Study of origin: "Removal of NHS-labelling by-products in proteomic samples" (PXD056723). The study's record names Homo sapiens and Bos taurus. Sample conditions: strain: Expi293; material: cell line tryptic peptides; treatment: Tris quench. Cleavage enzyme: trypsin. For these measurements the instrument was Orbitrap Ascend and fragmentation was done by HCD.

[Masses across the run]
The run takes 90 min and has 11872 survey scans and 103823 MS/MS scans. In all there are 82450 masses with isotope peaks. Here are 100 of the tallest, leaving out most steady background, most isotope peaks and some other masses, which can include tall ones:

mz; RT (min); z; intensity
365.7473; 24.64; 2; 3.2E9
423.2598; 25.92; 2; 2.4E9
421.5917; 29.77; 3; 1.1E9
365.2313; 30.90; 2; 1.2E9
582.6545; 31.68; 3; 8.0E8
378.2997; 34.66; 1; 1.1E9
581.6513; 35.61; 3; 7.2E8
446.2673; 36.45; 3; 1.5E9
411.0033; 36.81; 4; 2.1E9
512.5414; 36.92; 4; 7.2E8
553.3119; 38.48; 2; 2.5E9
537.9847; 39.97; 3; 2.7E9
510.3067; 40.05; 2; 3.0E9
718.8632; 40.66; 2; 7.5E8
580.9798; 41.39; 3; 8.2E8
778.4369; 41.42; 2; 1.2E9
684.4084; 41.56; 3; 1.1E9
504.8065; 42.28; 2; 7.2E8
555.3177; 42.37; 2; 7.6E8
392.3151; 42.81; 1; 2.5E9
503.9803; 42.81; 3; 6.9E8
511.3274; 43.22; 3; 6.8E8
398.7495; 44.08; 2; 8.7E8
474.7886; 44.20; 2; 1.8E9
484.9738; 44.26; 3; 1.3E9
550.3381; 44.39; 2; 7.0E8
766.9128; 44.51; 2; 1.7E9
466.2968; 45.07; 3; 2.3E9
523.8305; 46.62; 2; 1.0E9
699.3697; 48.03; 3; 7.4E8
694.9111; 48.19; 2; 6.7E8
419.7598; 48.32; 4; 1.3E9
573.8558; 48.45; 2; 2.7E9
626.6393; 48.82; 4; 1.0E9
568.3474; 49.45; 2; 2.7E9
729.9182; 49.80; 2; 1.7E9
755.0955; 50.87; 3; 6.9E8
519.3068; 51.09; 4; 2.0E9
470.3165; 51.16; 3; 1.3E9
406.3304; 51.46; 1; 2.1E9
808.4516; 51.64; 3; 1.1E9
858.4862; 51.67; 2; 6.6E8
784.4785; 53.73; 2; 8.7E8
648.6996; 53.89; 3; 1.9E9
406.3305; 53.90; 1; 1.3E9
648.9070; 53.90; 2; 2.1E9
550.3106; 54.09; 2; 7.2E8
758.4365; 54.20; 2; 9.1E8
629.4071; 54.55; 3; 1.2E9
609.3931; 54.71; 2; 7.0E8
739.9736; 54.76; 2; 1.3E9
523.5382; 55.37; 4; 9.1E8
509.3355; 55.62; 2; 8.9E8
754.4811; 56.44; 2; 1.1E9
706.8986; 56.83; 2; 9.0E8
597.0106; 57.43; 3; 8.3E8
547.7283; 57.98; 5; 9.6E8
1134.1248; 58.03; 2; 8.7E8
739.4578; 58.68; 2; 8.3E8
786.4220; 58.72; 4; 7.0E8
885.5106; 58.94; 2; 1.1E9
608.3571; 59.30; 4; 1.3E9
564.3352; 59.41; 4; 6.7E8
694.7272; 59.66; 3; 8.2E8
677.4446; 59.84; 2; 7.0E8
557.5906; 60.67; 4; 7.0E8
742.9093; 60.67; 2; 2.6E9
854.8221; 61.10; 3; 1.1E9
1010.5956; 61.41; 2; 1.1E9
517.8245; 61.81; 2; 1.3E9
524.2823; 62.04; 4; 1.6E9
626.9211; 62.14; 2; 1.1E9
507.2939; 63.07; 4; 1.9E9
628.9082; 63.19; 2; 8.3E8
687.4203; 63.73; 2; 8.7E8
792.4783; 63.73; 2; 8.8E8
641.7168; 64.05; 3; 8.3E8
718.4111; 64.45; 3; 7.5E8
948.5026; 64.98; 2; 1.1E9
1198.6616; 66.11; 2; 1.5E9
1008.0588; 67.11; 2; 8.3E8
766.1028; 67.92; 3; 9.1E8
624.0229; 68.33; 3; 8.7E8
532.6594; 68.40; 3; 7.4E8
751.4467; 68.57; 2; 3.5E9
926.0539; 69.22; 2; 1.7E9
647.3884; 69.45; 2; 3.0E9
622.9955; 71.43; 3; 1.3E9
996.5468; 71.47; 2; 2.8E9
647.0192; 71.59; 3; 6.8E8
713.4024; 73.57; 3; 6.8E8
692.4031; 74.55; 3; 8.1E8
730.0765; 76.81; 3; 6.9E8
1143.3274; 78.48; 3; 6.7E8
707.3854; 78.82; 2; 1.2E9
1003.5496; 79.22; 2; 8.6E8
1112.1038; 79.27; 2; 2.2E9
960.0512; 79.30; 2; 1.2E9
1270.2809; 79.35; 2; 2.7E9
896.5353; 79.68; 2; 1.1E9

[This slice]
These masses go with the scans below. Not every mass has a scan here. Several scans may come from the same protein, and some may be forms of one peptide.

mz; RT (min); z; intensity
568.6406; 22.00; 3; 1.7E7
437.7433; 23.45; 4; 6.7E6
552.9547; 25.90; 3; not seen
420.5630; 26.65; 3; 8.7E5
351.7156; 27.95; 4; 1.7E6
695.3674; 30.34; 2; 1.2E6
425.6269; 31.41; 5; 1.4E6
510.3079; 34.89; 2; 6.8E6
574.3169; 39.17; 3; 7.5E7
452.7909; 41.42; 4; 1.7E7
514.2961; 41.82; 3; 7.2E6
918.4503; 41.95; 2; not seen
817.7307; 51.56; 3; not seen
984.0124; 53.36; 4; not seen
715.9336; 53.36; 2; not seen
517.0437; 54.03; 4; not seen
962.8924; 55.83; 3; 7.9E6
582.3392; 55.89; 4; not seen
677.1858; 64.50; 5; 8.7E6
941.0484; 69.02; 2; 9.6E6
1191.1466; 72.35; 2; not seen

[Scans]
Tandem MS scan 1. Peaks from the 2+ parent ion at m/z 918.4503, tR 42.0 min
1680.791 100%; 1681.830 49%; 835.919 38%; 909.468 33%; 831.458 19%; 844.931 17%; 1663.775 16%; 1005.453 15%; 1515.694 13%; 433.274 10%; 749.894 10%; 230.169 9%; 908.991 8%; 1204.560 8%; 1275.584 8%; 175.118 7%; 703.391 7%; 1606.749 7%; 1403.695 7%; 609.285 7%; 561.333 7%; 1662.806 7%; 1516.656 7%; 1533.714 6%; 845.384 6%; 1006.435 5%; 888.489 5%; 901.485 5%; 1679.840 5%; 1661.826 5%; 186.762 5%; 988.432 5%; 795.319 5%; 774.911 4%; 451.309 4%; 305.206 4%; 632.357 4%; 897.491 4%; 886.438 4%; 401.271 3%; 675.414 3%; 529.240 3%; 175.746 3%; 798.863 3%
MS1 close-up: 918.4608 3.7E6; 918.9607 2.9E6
Fragment ions:
y7+ 795.32
y9+ 1005.45
y11+ 1204.56
y12+ 1275.58
b1+ 433.27
b2+ 561.33
b3+ 632.36
b4+ 703.39
b5+ 831.46
b11++ 749.89
b13++ 835.92
y9-NH3+ 988.43
Best candidate: [+304.2071]-QQAAQPLGERDGDF
ID confidence: firm
Source protein: Ethanolamine-phosphate cytidylyltransferase (PCYT2, Q99447)

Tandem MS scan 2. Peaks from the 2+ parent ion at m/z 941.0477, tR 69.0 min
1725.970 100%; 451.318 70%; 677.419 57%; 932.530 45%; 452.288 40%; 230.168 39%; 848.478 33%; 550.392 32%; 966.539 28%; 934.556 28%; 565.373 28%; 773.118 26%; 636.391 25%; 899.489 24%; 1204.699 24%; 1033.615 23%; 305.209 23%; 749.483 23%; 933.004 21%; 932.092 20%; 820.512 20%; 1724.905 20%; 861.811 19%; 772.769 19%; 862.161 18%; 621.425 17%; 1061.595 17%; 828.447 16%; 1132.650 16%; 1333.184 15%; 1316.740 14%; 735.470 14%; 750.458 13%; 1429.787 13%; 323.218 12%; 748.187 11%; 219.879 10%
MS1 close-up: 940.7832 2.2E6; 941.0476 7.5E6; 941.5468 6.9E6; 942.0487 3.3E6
Fragment ions:
y1+ 451.32
y3+ 677.42
y5+ 848.48
y7+ 1061.60
y8+ 1132.65
y10+ 1316.74
b1+ 452.29
b2+ 565.37
b3+ 636.39
b4+ 749.48
b5+ 820.51
b6+ 934.56
b9+ 1204.70
prec-NH3++ 932.53
Best candidate: [+304.2071]-FIALANVGNPEK[+304.2071]
ID confidence: firm
Source protein: CWF19-like protein 1 (CWF19L1, Q69YN2)

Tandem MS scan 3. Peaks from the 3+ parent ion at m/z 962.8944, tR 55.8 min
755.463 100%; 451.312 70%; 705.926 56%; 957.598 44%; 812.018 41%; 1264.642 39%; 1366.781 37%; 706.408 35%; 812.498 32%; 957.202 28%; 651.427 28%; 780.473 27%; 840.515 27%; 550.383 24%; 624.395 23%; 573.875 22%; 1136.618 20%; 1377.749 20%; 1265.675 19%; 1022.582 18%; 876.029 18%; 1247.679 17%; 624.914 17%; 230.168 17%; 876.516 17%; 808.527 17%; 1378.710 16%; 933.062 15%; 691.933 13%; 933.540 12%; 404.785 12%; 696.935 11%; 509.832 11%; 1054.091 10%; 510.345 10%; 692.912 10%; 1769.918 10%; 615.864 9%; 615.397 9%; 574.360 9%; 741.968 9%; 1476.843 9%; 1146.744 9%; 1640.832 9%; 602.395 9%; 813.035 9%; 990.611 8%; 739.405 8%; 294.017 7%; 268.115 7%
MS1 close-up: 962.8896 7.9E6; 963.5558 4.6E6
Fragment ions:
y1+ 451.31
y2+ 550.38
y3+ 651.43
y4+ 780.47
y6+ 1022.58
y7+ 1136.62
y10+ 1377.75
y11+ 1476.84
b2++ 404.79
b5+ 1146.74
b5++ 573.88
b6++ 624.40
b7++ 705.93
b8++ 755.46
b9++ 812.02
b10++ 840.52
b11++ 876.03
b12++ 933.06
b14++ 1054.09
y9-NH3+ 1247.68
b6-H2O++ 615.40
b7-H2O++ 696.94
prec-NH3+++ 957.20
Best candidate: [+304.2071]-K[+304.2071]APIQTYVLGANNQETVK[+304.2071]
ID confidence: firm
Source protein: CWF19-like protein 1 (CWF19L1, Q69YN2)

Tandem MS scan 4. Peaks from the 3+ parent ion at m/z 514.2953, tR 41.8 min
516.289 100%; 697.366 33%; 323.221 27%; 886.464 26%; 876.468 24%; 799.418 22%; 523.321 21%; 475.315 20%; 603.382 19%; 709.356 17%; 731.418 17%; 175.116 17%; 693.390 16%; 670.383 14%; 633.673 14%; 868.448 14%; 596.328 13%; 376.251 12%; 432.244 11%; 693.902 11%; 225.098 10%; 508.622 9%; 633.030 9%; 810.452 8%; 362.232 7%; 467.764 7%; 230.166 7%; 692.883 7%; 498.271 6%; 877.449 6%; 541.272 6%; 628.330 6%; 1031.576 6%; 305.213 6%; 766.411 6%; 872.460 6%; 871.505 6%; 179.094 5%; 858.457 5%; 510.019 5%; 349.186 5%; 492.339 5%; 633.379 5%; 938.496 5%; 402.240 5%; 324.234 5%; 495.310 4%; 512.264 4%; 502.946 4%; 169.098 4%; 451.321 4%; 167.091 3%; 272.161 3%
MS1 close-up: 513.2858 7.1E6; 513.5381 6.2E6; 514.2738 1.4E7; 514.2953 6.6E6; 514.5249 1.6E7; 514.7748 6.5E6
Fragment ions:
y1+ 175.12
y4+ 402.24
y6+ 596.33
y7+ 697.37
y7++ 349.19
y8+ 810.45
y9+ 938.50
b1+ 362.23
b2+ 475.32
b3+ 603.38
b4+ 731.42
prec-NH3+++ 508.62
cleaved tag 305.21
Best candidate: [+304.2071]-GLQQITGHGGLR
ID confidence: firm
Source protein: NADH dehydrogenase [ubiquinone] 1 alpha subcomplex subunit 12 (NDUFA12, Q9UI09)

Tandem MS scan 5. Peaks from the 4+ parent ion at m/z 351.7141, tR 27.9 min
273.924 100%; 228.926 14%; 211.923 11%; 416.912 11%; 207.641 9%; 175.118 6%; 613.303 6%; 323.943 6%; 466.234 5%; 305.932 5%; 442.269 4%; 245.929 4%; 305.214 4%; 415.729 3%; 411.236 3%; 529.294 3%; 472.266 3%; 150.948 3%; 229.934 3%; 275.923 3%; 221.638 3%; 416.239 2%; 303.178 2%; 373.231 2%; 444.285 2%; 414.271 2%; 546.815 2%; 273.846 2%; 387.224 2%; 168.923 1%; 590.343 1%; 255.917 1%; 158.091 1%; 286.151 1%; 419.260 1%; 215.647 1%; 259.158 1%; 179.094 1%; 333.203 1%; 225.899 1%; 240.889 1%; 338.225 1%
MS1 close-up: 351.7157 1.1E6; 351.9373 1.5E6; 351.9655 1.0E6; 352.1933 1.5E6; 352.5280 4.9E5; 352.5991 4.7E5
Fragment ions:
y1+ 175.12
y8++ 387.22
y9++ 415.73
y10++ 472.27
b5++ 373.23
y1-NH3+ 158.09
Best candidate: [+304.2071]-RLGGGLGGTRR
ID confidence: good
Source protein: U1 small nuclear ribonucleoprotein 70 kDa (SNRNP70, P08621)

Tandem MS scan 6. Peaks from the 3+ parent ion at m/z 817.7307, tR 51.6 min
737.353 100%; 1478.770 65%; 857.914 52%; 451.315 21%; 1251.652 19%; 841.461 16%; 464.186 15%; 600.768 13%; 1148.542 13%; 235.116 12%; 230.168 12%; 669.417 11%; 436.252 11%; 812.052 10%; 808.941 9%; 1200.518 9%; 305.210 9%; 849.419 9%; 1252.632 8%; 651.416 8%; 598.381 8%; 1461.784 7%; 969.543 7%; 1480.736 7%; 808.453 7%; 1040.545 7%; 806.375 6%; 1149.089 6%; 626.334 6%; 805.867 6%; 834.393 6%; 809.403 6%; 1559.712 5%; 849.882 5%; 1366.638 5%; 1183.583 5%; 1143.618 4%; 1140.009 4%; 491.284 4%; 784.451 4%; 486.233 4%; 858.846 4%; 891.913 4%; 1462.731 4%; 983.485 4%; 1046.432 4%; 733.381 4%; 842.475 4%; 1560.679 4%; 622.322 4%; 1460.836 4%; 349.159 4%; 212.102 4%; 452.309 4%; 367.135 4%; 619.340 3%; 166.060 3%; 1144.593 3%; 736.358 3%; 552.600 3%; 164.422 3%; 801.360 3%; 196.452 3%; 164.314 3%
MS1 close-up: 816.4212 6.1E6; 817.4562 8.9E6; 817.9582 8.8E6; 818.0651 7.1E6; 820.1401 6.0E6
Fragment ions:
y1+ 451.32
y2+ 598.38
y3+ 669.42
y4+ 784.45
y5+ 841.46
y6+ 969.54
y7+ 1040.55
y9+ 1251.65
y9++ 626.33
y11+ 1480.74
y12++ 809.40
y13++ 857.91
b1+ 436.25
b2+ 622.32
b3+ 737.35
b5++ 486.23
b7+ 1200.52
b7++ 600.77
b11++ 805.87
b12++ 834.39
y11-H2O+ 1462.73
y13-NH3++ 849.42
prec-NH3+++ 812.05
int(PN) 212.10
int(PH) 235.12
int(PHN) 349.16
int(HND) 367.14
int(DPHN) 464.19
cleaved tag 305.21
b11++ M+1 806.38
Best candidate: [+304.2071]-MWDPHNDPNAQGDAFK[+304.2071]
ID confidence: firm
Source protein: U1 small nuclear ribonucleoprotein 70 kDa (SNRNP70, P08621)

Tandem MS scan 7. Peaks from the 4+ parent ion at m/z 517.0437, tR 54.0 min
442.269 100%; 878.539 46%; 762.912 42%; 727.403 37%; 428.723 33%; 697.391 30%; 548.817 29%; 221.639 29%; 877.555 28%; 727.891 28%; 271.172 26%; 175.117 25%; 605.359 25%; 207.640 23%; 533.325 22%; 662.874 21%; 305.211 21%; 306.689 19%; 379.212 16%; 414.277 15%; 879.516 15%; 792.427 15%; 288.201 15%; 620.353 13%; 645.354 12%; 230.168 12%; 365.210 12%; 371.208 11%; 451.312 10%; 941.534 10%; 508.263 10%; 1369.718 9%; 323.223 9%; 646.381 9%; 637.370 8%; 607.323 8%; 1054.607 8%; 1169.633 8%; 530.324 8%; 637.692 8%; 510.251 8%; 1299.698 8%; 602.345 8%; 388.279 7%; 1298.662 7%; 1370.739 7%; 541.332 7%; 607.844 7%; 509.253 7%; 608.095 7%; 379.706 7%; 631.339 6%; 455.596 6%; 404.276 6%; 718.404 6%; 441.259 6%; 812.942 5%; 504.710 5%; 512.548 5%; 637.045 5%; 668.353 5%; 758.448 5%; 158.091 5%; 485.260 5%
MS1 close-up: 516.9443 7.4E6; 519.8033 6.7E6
Fragment ions:
y1+ 175.12
y5+ 607.32
y7++ 548.82
y8++ 605.36
y9++ 662.87
y10++ 727.40
y11++ 762.91
b1+ 442.27
b1++ 221.64
b2+ 541.33
b2++ 271.17
b3++ 306.69
b4++ 371.21
b5++ 428.72
b6++ 485.26
y1-NH3+ 158.09
a1+ 414.28
prec-H2O++++ 512.55
cleaved tag 305.21
Best candidate: [+304.2071]-HVAEDLGK[+304.2071]VFGER
ID confidence: firm
Source protein: Trifunctional enzyme subunit alpha, mitochondrial (HADHA, P40939)

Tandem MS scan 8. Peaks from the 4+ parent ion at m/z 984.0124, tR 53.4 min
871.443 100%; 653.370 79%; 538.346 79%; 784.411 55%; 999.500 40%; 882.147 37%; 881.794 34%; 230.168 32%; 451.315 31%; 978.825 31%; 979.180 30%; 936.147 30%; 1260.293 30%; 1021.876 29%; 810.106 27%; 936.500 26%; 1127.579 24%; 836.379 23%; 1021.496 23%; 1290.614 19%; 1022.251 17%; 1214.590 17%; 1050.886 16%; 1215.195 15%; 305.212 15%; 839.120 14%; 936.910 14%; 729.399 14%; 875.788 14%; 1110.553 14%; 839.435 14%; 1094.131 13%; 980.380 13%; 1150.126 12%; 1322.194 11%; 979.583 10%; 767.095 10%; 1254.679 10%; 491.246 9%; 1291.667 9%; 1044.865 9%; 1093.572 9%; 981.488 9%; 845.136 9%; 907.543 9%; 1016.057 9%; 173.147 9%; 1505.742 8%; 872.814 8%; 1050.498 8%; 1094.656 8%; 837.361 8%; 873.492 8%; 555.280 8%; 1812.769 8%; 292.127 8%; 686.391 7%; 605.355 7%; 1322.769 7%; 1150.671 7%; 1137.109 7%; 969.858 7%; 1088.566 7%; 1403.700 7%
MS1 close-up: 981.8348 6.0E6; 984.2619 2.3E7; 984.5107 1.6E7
Fragment ions:
y1+ 451.32
y2+ 538.35
y3+ 653.37
y4+ 784.41
y5+ 871.44
y6+ 999.50
y8+ 1290.61
b5+ 836.38
b8++ 907.54
b8+++ 605.36
b10+++ 686.39
b11+++ 729.40
b12++ 1150.13
b12+++ 767.10
b13+++ 810.11
b14+++ 839.12
b15++ 1322.19
b15+++ 881.79
b16+++ 936.15
y6-H2O+ 981.49
y6-H2O++ 491.25
y7-H2O++ 555.28
int(QY) 292.13
cleaved tag 305.21
Best candidate: [+304.2071]-TGEEDK[+304.2071]K[+304.2071]INEELESQYQQSMDSK[+304.2071]
ID confidence: firm
Source protein: Small acidic protein (SMAP, O00193)

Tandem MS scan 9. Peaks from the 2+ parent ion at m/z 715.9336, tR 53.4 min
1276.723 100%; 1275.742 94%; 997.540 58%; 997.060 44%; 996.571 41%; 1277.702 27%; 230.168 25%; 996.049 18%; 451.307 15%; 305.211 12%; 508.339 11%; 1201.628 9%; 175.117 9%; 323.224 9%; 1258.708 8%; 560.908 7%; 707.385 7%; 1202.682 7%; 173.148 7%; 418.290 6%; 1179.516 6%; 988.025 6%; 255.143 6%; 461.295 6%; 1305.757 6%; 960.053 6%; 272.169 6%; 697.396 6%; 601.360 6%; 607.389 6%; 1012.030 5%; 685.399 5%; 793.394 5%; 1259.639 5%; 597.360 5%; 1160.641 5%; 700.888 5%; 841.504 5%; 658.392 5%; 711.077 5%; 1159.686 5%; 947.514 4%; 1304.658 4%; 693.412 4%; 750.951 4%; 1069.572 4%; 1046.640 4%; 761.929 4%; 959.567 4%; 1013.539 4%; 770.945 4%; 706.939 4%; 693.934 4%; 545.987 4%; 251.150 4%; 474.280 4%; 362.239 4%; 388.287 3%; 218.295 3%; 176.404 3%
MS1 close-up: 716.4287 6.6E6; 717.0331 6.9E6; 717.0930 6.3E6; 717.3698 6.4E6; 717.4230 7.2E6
Fragment ions:
y1+ 175.12
y2+ 272.17
y7+ 685.40
b1+ 362.24
b2+ 461.30
b10+ 1159.69
y2-NH3+ 255.14
prec-H2O++ 706.94
cleaved tag 305.21
Best candidate: [+304.2071]-GVTIASGGVLPR
ID confidence: speculative
Source protein: Core histone macro-H2A.2 (MACROH2A2, Q9P0M6), if the peptide is right

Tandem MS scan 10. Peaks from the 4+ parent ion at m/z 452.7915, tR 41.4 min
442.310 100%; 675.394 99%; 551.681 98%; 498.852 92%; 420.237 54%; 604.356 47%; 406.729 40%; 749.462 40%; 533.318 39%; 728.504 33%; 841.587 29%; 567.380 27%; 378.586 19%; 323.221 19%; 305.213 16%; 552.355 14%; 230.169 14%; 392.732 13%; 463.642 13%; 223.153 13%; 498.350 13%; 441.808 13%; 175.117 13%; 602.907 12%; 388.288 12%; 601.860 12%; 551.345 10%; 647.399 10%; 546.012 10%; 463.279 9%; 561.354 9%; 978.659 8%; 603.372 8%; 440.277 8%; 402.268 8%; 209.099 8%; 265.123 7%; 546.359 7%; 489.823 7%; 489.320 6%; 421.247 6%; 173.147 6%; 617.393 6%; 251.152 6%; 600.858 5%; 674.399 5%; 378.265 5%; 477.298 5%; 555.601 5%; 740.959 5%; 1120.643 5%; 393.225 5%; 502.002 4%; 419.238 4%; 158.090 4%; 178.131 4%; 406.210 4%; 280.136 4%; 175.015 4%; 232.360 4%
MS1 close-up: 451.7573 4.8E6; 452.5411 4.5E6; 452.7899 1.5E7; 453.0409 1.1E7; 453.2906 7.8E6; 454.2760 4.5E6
Fragment ions:
y2++ 442.31
y3++ 498.85
y4++ 567.38
y4+++ 378.59
y5+++ 402.27
y7+++ 463.64
b1+ 420.24
b2+ 533.32
b3+ 604.36
b4+ 675.39
b5++ 406.73
a4+ 647.40
int(AH) 209.10
int(AAH) 280.14
cleaved tag 305.21
Best candidate: [+304.2071]-DIAAHIK[+304.2071]K[+304.2071]
ID confidence: firm
Source protein: Dynein light chain 1, cytoplasmic (DYNLL1, P63167)

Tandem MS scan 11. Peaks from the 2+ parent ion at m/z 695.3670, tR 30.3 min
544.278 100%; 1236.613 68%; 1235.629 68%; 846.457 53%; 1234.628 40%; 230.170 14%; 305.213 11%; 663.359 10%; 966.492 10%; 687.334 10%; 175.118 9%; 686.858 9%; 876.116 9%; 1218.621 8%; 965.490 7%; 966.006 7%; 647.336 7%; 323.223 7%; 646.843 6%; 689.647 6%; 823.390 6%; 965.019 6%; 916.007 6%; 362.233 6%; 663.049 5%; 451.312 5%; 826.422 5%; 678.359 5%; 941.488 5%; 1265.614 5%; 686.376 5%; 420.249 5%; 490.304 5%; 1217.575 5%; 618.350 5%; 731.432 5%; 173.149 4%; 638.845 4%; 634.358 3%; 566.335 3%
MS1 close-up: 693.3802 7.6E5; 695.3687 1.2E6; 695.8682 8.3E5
Fragment ions:
y1+ 175.12
y5+ 544.28
b1+ 362.23
b4+ 618.35
b5+ 731.43
b6+ 846.46
prec-NH3++ 686.86
cleaved tag 305.21
Best candidate: [+304.2071]-GQGALDPNGTR
ID confidence: good
Source protein: Chromobox protein homolog 8 (CBX8, Q9HC52)

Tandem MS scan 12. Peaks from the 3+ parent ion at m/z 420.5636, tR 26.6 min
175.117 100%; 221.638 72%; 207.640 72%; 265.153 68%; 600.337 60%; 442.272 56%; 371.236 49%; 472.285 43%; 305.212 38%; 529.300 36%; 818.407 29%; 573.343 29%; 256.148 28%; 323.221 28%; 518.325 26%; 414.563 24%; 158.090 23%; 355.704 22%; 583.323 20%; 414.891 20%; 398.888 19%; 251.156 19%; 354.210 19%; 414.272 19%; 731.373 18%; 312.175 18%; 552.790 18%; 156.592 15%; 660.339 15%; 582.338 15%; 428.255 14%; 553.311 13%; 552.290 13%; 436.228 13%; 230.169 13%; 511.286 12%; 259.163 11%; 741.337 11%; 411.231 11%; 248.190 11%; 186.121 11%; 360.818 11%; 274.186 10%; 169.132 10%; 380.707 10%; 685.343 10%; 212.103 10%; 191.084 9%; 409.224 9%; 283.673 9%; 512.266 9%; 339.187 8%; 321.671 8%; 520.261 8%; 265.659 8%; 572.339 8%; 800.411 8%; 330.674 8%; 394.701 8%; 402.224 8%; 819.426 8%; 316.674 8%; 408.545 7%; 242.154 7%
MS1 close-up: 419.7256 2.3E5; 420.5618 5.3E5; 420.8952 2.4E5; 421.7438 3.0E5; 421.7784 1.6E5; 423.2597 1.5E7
Fragment ions:
y1+ 175.12
y2+ 274.19
y3+ 371.24
y3++ 186.12
y4+ 472.29
y5+ 600.34
y6+ 731.37
y7+ 818.41
b1+ 442.27
b1++ 221.64
b2+ 529.30
b2++ 265.15
b3+ 660.34
b3++ 330.67
b4++ 394.70
y1-NH3+ 158.09
y3-NH3+ 354.21
y5-H2O+ 582.34
y5-NH3+ 583.32
y7-H2O+ 800.41
b2-H2O+ 511.29
b2-H2O++ 256.15
b3-H2O++ 321.67
b5-H2O++ 436.23
a1+ 414.27
prec-H2O+++ 414.56
prec-NH3+++ 414.89
cleaved tag 305.21
Best candidate: [+304.2071]-HSMQTPVR
ID confidence: firm
Source protein: General transcription factor 3C polypeptide 4 (GTF3C4, Q9UKN8)

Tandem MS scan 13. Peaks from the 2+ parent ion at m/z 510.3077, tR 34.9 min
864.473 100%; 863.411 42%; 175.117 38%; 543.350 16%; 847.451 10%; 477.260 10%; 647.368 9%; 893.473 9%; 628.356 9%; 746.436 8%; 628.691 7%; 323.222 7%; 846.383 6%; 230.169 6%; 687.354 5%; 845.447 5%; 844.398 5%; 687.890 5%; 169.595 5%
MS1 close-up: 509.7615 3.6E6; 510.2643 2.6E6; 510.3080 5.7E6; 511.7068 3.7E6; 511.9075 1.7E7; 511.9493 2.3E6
Fragment ions:
y1+ 175.12
b2+ 477.26
b4+ 647.37
b5+ 746.44
Best candidate: [+304.2071]-GDVAVVR
ID confidence: fair
Source protein: Trifunctional enzyme subunit alpha, mitochondrial (HADHA, P40939), if the peptide is right

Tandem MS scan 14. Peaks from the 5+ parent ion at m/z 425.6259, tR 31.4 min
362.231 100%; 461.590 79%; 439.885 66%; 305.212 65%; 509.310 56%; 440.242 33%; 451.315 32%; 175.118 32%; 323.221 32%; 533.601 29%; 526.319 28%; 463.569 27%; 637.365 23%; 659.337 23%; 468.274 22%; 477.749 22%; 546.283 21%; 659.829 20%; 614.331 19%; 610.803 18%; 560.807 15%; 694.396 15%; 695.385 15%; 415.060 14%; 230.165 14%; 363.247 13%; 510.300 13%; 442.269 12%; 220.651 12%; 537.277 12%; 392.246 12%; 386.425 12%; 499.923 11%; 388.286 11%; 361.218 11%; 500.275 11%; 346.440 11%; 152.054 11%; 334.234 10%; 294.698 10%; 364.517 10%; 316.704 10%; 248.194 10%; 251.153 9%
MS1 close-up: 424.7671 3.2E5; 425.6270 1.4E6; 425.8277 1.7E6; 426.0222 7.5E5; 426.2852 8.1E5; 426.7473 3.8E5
Fragment ions:
y1+ 451.32
y2++ 294.70
y5++ 477.75
y6++ 546.28
y7++ 610.80
y8++ 659.34
y8+++ 439.89
y9+++ 463.57
b1+ 362.23
b2+ 509.31
b3+ 637.37
y6-H2O++ 537.28
a1+ 334.23
cleaved tag 305.21
Best candidate: [+304.2071]-GFQVAPEHHNDHK[+304.2071]
ID confidence: firm
Source protein: Cytoplasmic aconitate hydratase (ACO1, P21399)

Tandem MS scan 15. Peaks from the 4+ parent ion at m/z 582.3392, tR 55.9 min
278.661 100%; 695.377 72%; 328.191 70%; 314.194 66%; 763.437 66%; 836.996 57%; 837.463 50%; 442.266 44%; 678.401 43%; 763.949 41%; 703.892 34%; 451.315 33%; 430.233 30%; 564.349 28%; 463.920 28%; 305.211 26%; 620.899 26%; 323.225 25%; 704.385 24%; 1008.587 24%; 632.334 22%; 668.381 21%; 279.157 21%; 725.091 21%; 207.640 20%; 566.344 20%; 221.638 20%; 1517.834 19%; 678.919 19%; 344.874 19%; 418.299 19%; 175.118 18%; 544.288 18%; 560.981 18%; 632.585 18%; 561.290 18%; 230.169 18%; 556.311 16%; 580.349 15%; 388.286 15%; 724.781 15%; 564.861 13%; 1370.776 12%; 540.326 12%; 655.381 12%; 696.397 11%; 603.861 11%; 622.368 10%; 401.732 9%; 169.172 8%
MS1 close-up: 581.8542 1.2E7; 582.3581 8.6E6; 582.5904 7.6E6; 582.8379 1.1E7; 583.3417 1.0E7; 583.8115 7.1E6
Fragment ions:
y1+ 451.32
b1+ 442.27
b1++ 221.64
b2+ 556.31
b2++ 278.66
b3+ 655.38
b3++ 328.19
b4++ 401.73
b5++ 430.23
b7++ 544.29
cleaved tag 305.21
Best candidate: [+304.2071]-HNVFGLDLK[+304.2071]ENK[+304.2071]
ID confidence: firm
Source protein: ATP-dependent RNA helicase (DDX10, Q08DT0, Bos taurus)

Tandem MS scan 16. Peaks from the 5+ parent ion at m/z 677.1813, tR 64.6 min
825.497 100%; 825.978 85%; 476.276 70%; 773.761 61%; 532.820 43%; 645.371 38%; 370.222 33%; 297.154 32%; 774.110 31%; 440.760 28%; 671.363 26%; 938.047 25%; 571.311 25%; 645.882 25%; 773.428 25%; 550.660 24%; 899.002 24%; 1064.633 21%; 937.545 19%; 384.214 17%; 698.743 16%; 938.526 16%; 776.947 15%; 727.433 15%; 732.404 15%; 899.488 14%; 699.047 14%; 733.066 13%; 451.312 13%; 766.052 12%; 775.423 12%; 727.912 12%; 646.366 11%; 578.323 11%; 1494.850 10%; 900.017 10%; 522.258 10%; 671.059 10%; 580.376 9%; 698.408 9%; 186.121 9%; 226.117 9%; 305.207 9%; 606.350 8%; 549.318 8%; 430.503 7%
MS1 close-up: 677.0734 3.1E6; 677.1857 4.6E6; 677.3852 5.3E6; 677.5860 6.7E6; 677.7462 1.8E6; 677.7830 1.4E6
Fragment ions:
y1+ 451.31
y7++ 606.35
y9++ 727.43
y10++ 776.95
y11++ 825.50
y11+++ 550.66
y12++ 899.00
y15+++ 698.41
y18+++ 773.43
b2+ 571.31
b4++ 384.21
b5++ 440.76
b6++ 476.28
b7+ 1064.63
b7++ 532.82
b10++ 645.37
int(PGA) 226.12
int(PAQ) 297.15
y15+++ M+1 698.74
y18+++ M+1 773.76
Best candidate: [+304.2071]-EHPVLALPGAPAQFPVLEEHRPLQK[+304.2071]
ID confidence: good
Source protein: GDP-fucose protein O-fucosyltransferase 1 (POFUT1, Q9H488)

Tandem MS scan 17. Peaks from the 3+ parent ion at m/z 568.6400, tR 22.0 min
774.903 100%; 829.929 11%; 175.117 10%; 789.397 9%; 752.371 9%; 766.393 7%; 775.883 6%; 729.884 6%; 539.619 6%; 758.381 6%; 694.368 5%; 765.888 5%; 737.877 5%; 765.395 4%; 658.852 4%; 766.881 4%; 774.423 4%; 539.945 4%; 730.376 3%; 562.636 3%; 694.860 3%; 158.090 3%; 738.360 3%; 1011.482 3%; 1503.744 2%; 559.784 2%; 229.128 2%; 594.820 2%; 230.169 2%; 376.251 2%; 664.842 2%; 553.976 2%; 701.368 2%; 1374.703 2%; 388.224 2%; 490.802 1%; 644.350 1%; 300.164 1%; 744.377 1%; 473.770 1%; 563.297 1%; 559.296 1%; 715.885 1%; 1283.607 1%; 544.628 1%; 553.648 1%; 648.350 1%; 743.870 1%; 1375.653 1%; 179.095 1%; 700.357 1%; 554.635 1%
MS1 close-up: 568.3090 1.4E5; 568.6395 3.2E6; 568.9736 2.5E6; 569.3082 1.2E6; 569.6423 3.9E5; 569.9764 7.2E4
Fragment ions:
y1+ 175.12
y4+ 388.22
y7+ 644.35
y8+ 701.37
y9+ 758.38
y15++ 664.84
b1+ 376.25
b4+ 648.35
b7++ 473.77
b10++ 559.30
b11++ 594.82
b12++ 658.85
b13++ 694.37
b14++ 729.88
b15++ 765.40
y1-NH3+ 158.09
y2-NH3+ 229.13
y3-NH3+ 300.16
b6-H2O+ 744.38
prec-H2O+++ 562.64
Best candidate: [+304.2071]-AGSQGGR[+28.0313]GGGAQAAAR
ID confidence: good
Source protein: THO complex subunit 4 (ALYREF, Q86V81)

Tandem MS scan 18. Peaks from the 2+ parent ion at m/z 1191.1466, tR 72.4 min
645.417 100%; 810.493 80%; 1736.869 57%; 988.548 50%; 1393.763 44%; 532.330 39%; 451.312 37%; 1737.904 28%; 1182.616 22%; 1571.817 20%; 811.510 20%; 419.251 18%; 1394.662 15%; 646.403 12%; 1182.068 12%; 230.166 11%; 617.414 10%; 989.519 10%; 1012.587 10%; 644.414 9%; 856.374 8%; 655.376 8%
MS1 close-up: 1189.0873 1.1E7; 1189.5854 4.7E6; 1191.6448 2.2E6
Fragment ions:
y1+ 451.31
y4+ 810.49
y10+ 1393.76
y13+ 1736.87
b1+ 419.25
b2+ 532.33
b3+ 645.42
b6+ 988.55
b12+ 1571.82
b8-NH3+ 1182.62
a3+ 617.41
Best candidate: [+304.2071]-NLIPMDPNGLSDPYVK[+304.2071]
ID confidence: good
Source protein: Protein kinase C alpha type (PRKCA, P17252) (or a close relative)

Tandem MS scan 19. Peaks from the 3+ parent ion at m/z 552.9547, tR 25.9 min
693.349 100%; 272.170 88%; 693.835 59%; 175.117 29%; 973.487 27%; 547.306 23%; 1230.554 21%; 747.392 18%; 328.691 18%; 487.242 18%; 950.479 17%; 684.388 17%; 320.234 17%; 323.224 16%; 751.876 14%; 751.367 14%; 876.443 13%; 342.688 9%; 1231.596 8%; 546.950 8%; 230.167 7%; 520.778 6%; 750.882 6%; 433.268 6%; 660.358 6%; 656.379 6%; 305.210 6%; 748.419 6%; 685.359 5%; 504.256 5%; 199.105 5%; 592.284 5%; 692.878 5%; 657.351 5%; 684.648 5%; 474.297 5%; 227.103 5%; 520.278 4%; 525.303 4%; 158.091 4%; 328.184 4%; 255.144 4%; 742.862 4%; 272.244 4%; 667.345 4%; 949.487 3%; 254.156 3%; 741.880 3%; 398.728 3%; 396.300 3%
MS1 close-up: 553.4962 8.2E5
Fragment ions:
y1+ 175.12
y4+ 474.30
y6+ 660.36
y7+ 747.39
y8+ 876.44
y9+ 973.49
y9++ 487.24
b1+ 433.27
b2+ 547.31
b3++ 342.69
b8++ 592.28
b11++ 741.88
y1-NH3+ 158.09
b3-NH3+ 667.35
a3+ 656.38
prec-H2O+++ 546.95
cleaved tag 305.21
Best candidate: [+304.2071]-QNHPESGEVTVR
ID confidence: firm
Source protein: Histone acetyltransferase p300 (EP300, Q09472)

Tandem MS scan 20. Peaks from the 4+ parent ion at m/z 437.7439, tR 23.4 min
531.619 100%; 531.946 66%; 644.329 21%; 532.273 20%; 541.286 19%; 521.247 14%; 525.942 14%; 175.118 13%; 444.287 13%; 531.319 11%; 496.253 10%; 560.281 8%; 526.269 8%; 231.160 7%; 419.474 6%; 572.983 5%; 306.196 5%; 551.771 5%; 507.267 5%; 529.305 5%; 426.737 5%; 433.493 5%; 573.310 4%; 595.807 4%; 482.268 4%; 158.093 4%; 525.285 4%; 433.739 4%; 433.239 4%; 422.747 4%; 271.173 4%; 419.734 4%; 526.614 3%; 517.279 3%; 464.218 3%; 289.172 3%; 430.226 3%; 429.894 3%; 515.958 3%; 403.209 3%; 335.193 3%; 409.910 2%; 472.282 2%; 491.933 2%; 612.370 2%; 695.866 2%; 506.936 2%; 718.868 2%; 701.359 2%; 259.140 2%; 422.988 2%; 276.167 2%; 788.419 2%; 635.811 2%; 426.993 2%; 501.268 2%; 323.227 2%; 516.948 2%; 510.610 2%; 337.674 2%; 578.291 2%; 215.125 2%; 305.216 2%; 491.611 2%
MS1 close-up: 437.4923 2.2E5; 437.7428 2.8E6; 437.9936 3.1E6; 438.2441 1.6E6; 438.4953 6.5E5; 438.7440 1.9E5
Fragment ions:
y1+ 175.12
y2+ 276.17
y4+ 464.22
y5+ 521.25
y7++ 403.21
y9++ 496.25
y10++ 560.28
y11++ 595.81
y12++ 644.33
y12+++ 429.89
b1++ 231.16
b5++ 422.75
b6++ 472.28
b7++ 529.31
b8+++ 409.91
b11+++ 491.61
b12+++ 525.29
y1-NH3+ 158.09
y2-NH3+ 259.14
y6-NH3++ 337.67
y10-NH3++ 551.77
y12-NH3++ 635.81
b2-NH3++ 271.17
b3-NH3+ 612.37
b3-H2O++ 306.20
prec-H2O++++ 433.24
prec-NH3++++ 433.49
cleaved tag 305.22
y12+++ M+1 430.23
Best candidate: [+304.2071]-RPAQSVNR[+14.0157]GGMTR
ID confidence: good
Source protein: THO complex subunit 4 (ALYREF, Q86V81)

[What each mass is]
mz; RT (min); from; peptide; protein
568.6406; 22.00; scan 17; [+304.2071]-AGSQGGR[+28.0313]GGGAQAAAR; ALYREF
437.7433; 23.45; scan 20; [+304.2071]-RPAQSVNR[+14.0157]GGMTR; ALYREF
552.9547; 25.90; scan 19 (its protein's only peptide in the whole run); [+304.2071]-QNHPESGEVTVR; EP300 (rests on one peptide)
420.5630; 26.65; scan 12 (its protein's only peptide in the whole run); [+304.2071]-HSMQTPVR; GTF3C4 (rests on one peptide)
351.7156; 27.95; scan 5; [+304.2071]-RLGGGLGGTRR; SNRNP70
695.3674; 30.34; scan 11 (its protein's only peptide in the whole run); [+304.2071]-GQGALDPNGTR; CBX8 (rests on one peptide)
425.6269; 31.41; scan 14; [+304.2071]-GFQVAPEHHNDHK[+304.2071]; ACO1
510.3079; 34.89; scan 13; [+304.2071]-GDVAVVR (uncertain); HADHA, if the peptide is right
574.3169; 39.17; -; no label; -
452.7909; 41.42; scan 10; [+304.2071]-DIAAHIK[+304.2071]K[+304.2071]; DYNLL1
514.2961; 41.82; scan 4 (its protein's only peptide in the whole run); [+304.2071]-GLQQITGHGGLR; NDUFA12 (rests on one peptide)
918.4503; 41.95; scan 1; [+304.2071]-QQAAQPLGERDGDF; PCYT2
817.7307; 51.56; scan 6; [+304.2071]-MWDPHNDPNAQGDAFK[+304.2071]; SNRNP70
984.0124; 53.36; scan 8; [+304.2071]-TGEEDK[+304.2071]K[+304.2071]INEELESQYQQSMDSK[+304.2071]; SMAP
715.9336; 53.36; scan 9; [+304.2071]-GVTIASGGVLPR (only a guess); MACROH2A2, if the peptide is right
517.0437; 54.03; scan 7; [+304.2071]-HVAEDLGK[+304.2071]VFGER; HADHA
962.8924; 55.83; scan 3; [+304.2071]-K[+304.2071]APIQTYVLGANNQETVK[+304.2071]; CWF19L1
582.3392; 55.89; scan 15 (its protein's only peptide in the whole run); [+304.2071]-HNVFGLDLK[+304.2071]ENK[+304.2071]; DDX10 (rests on one peptide)
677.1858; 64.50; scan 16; [+304.2071]-EHPVLALPGAPAQFPVLEEHRPLQK[+304.2071]; POFUT1
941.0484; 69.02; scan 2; [+304.2071]-FIALANVGNPEK[+304.2071]; CWF19L1
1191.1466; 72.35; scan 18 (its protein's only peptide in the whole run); [+304.2071]-NLIPMDPNGLSDPYVK[+304.2071]; PRKCA (or a close relative) (rests on one peptide)

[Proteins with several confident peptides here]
- Scans 2 and 3: 2 peptides of CWF19-like protein 1 (CWF19L1, Q69YN2). These scans cover residues 62-79 and 223-234 of its 538 residues.
- Scans 5 and 6: 2 peptides of U1 small nuclear ribonucleoprotein 70 kDa (SNRNP70, P08621). These scans cover residues 88-103 and 191-201 of its 437 residues.
- Scans 17 and 20: 2 peptides of THO complex subunit 4 (ALYREF, Q86V81). These scans cover residues 32-47 and 190-202 of its 257 residues.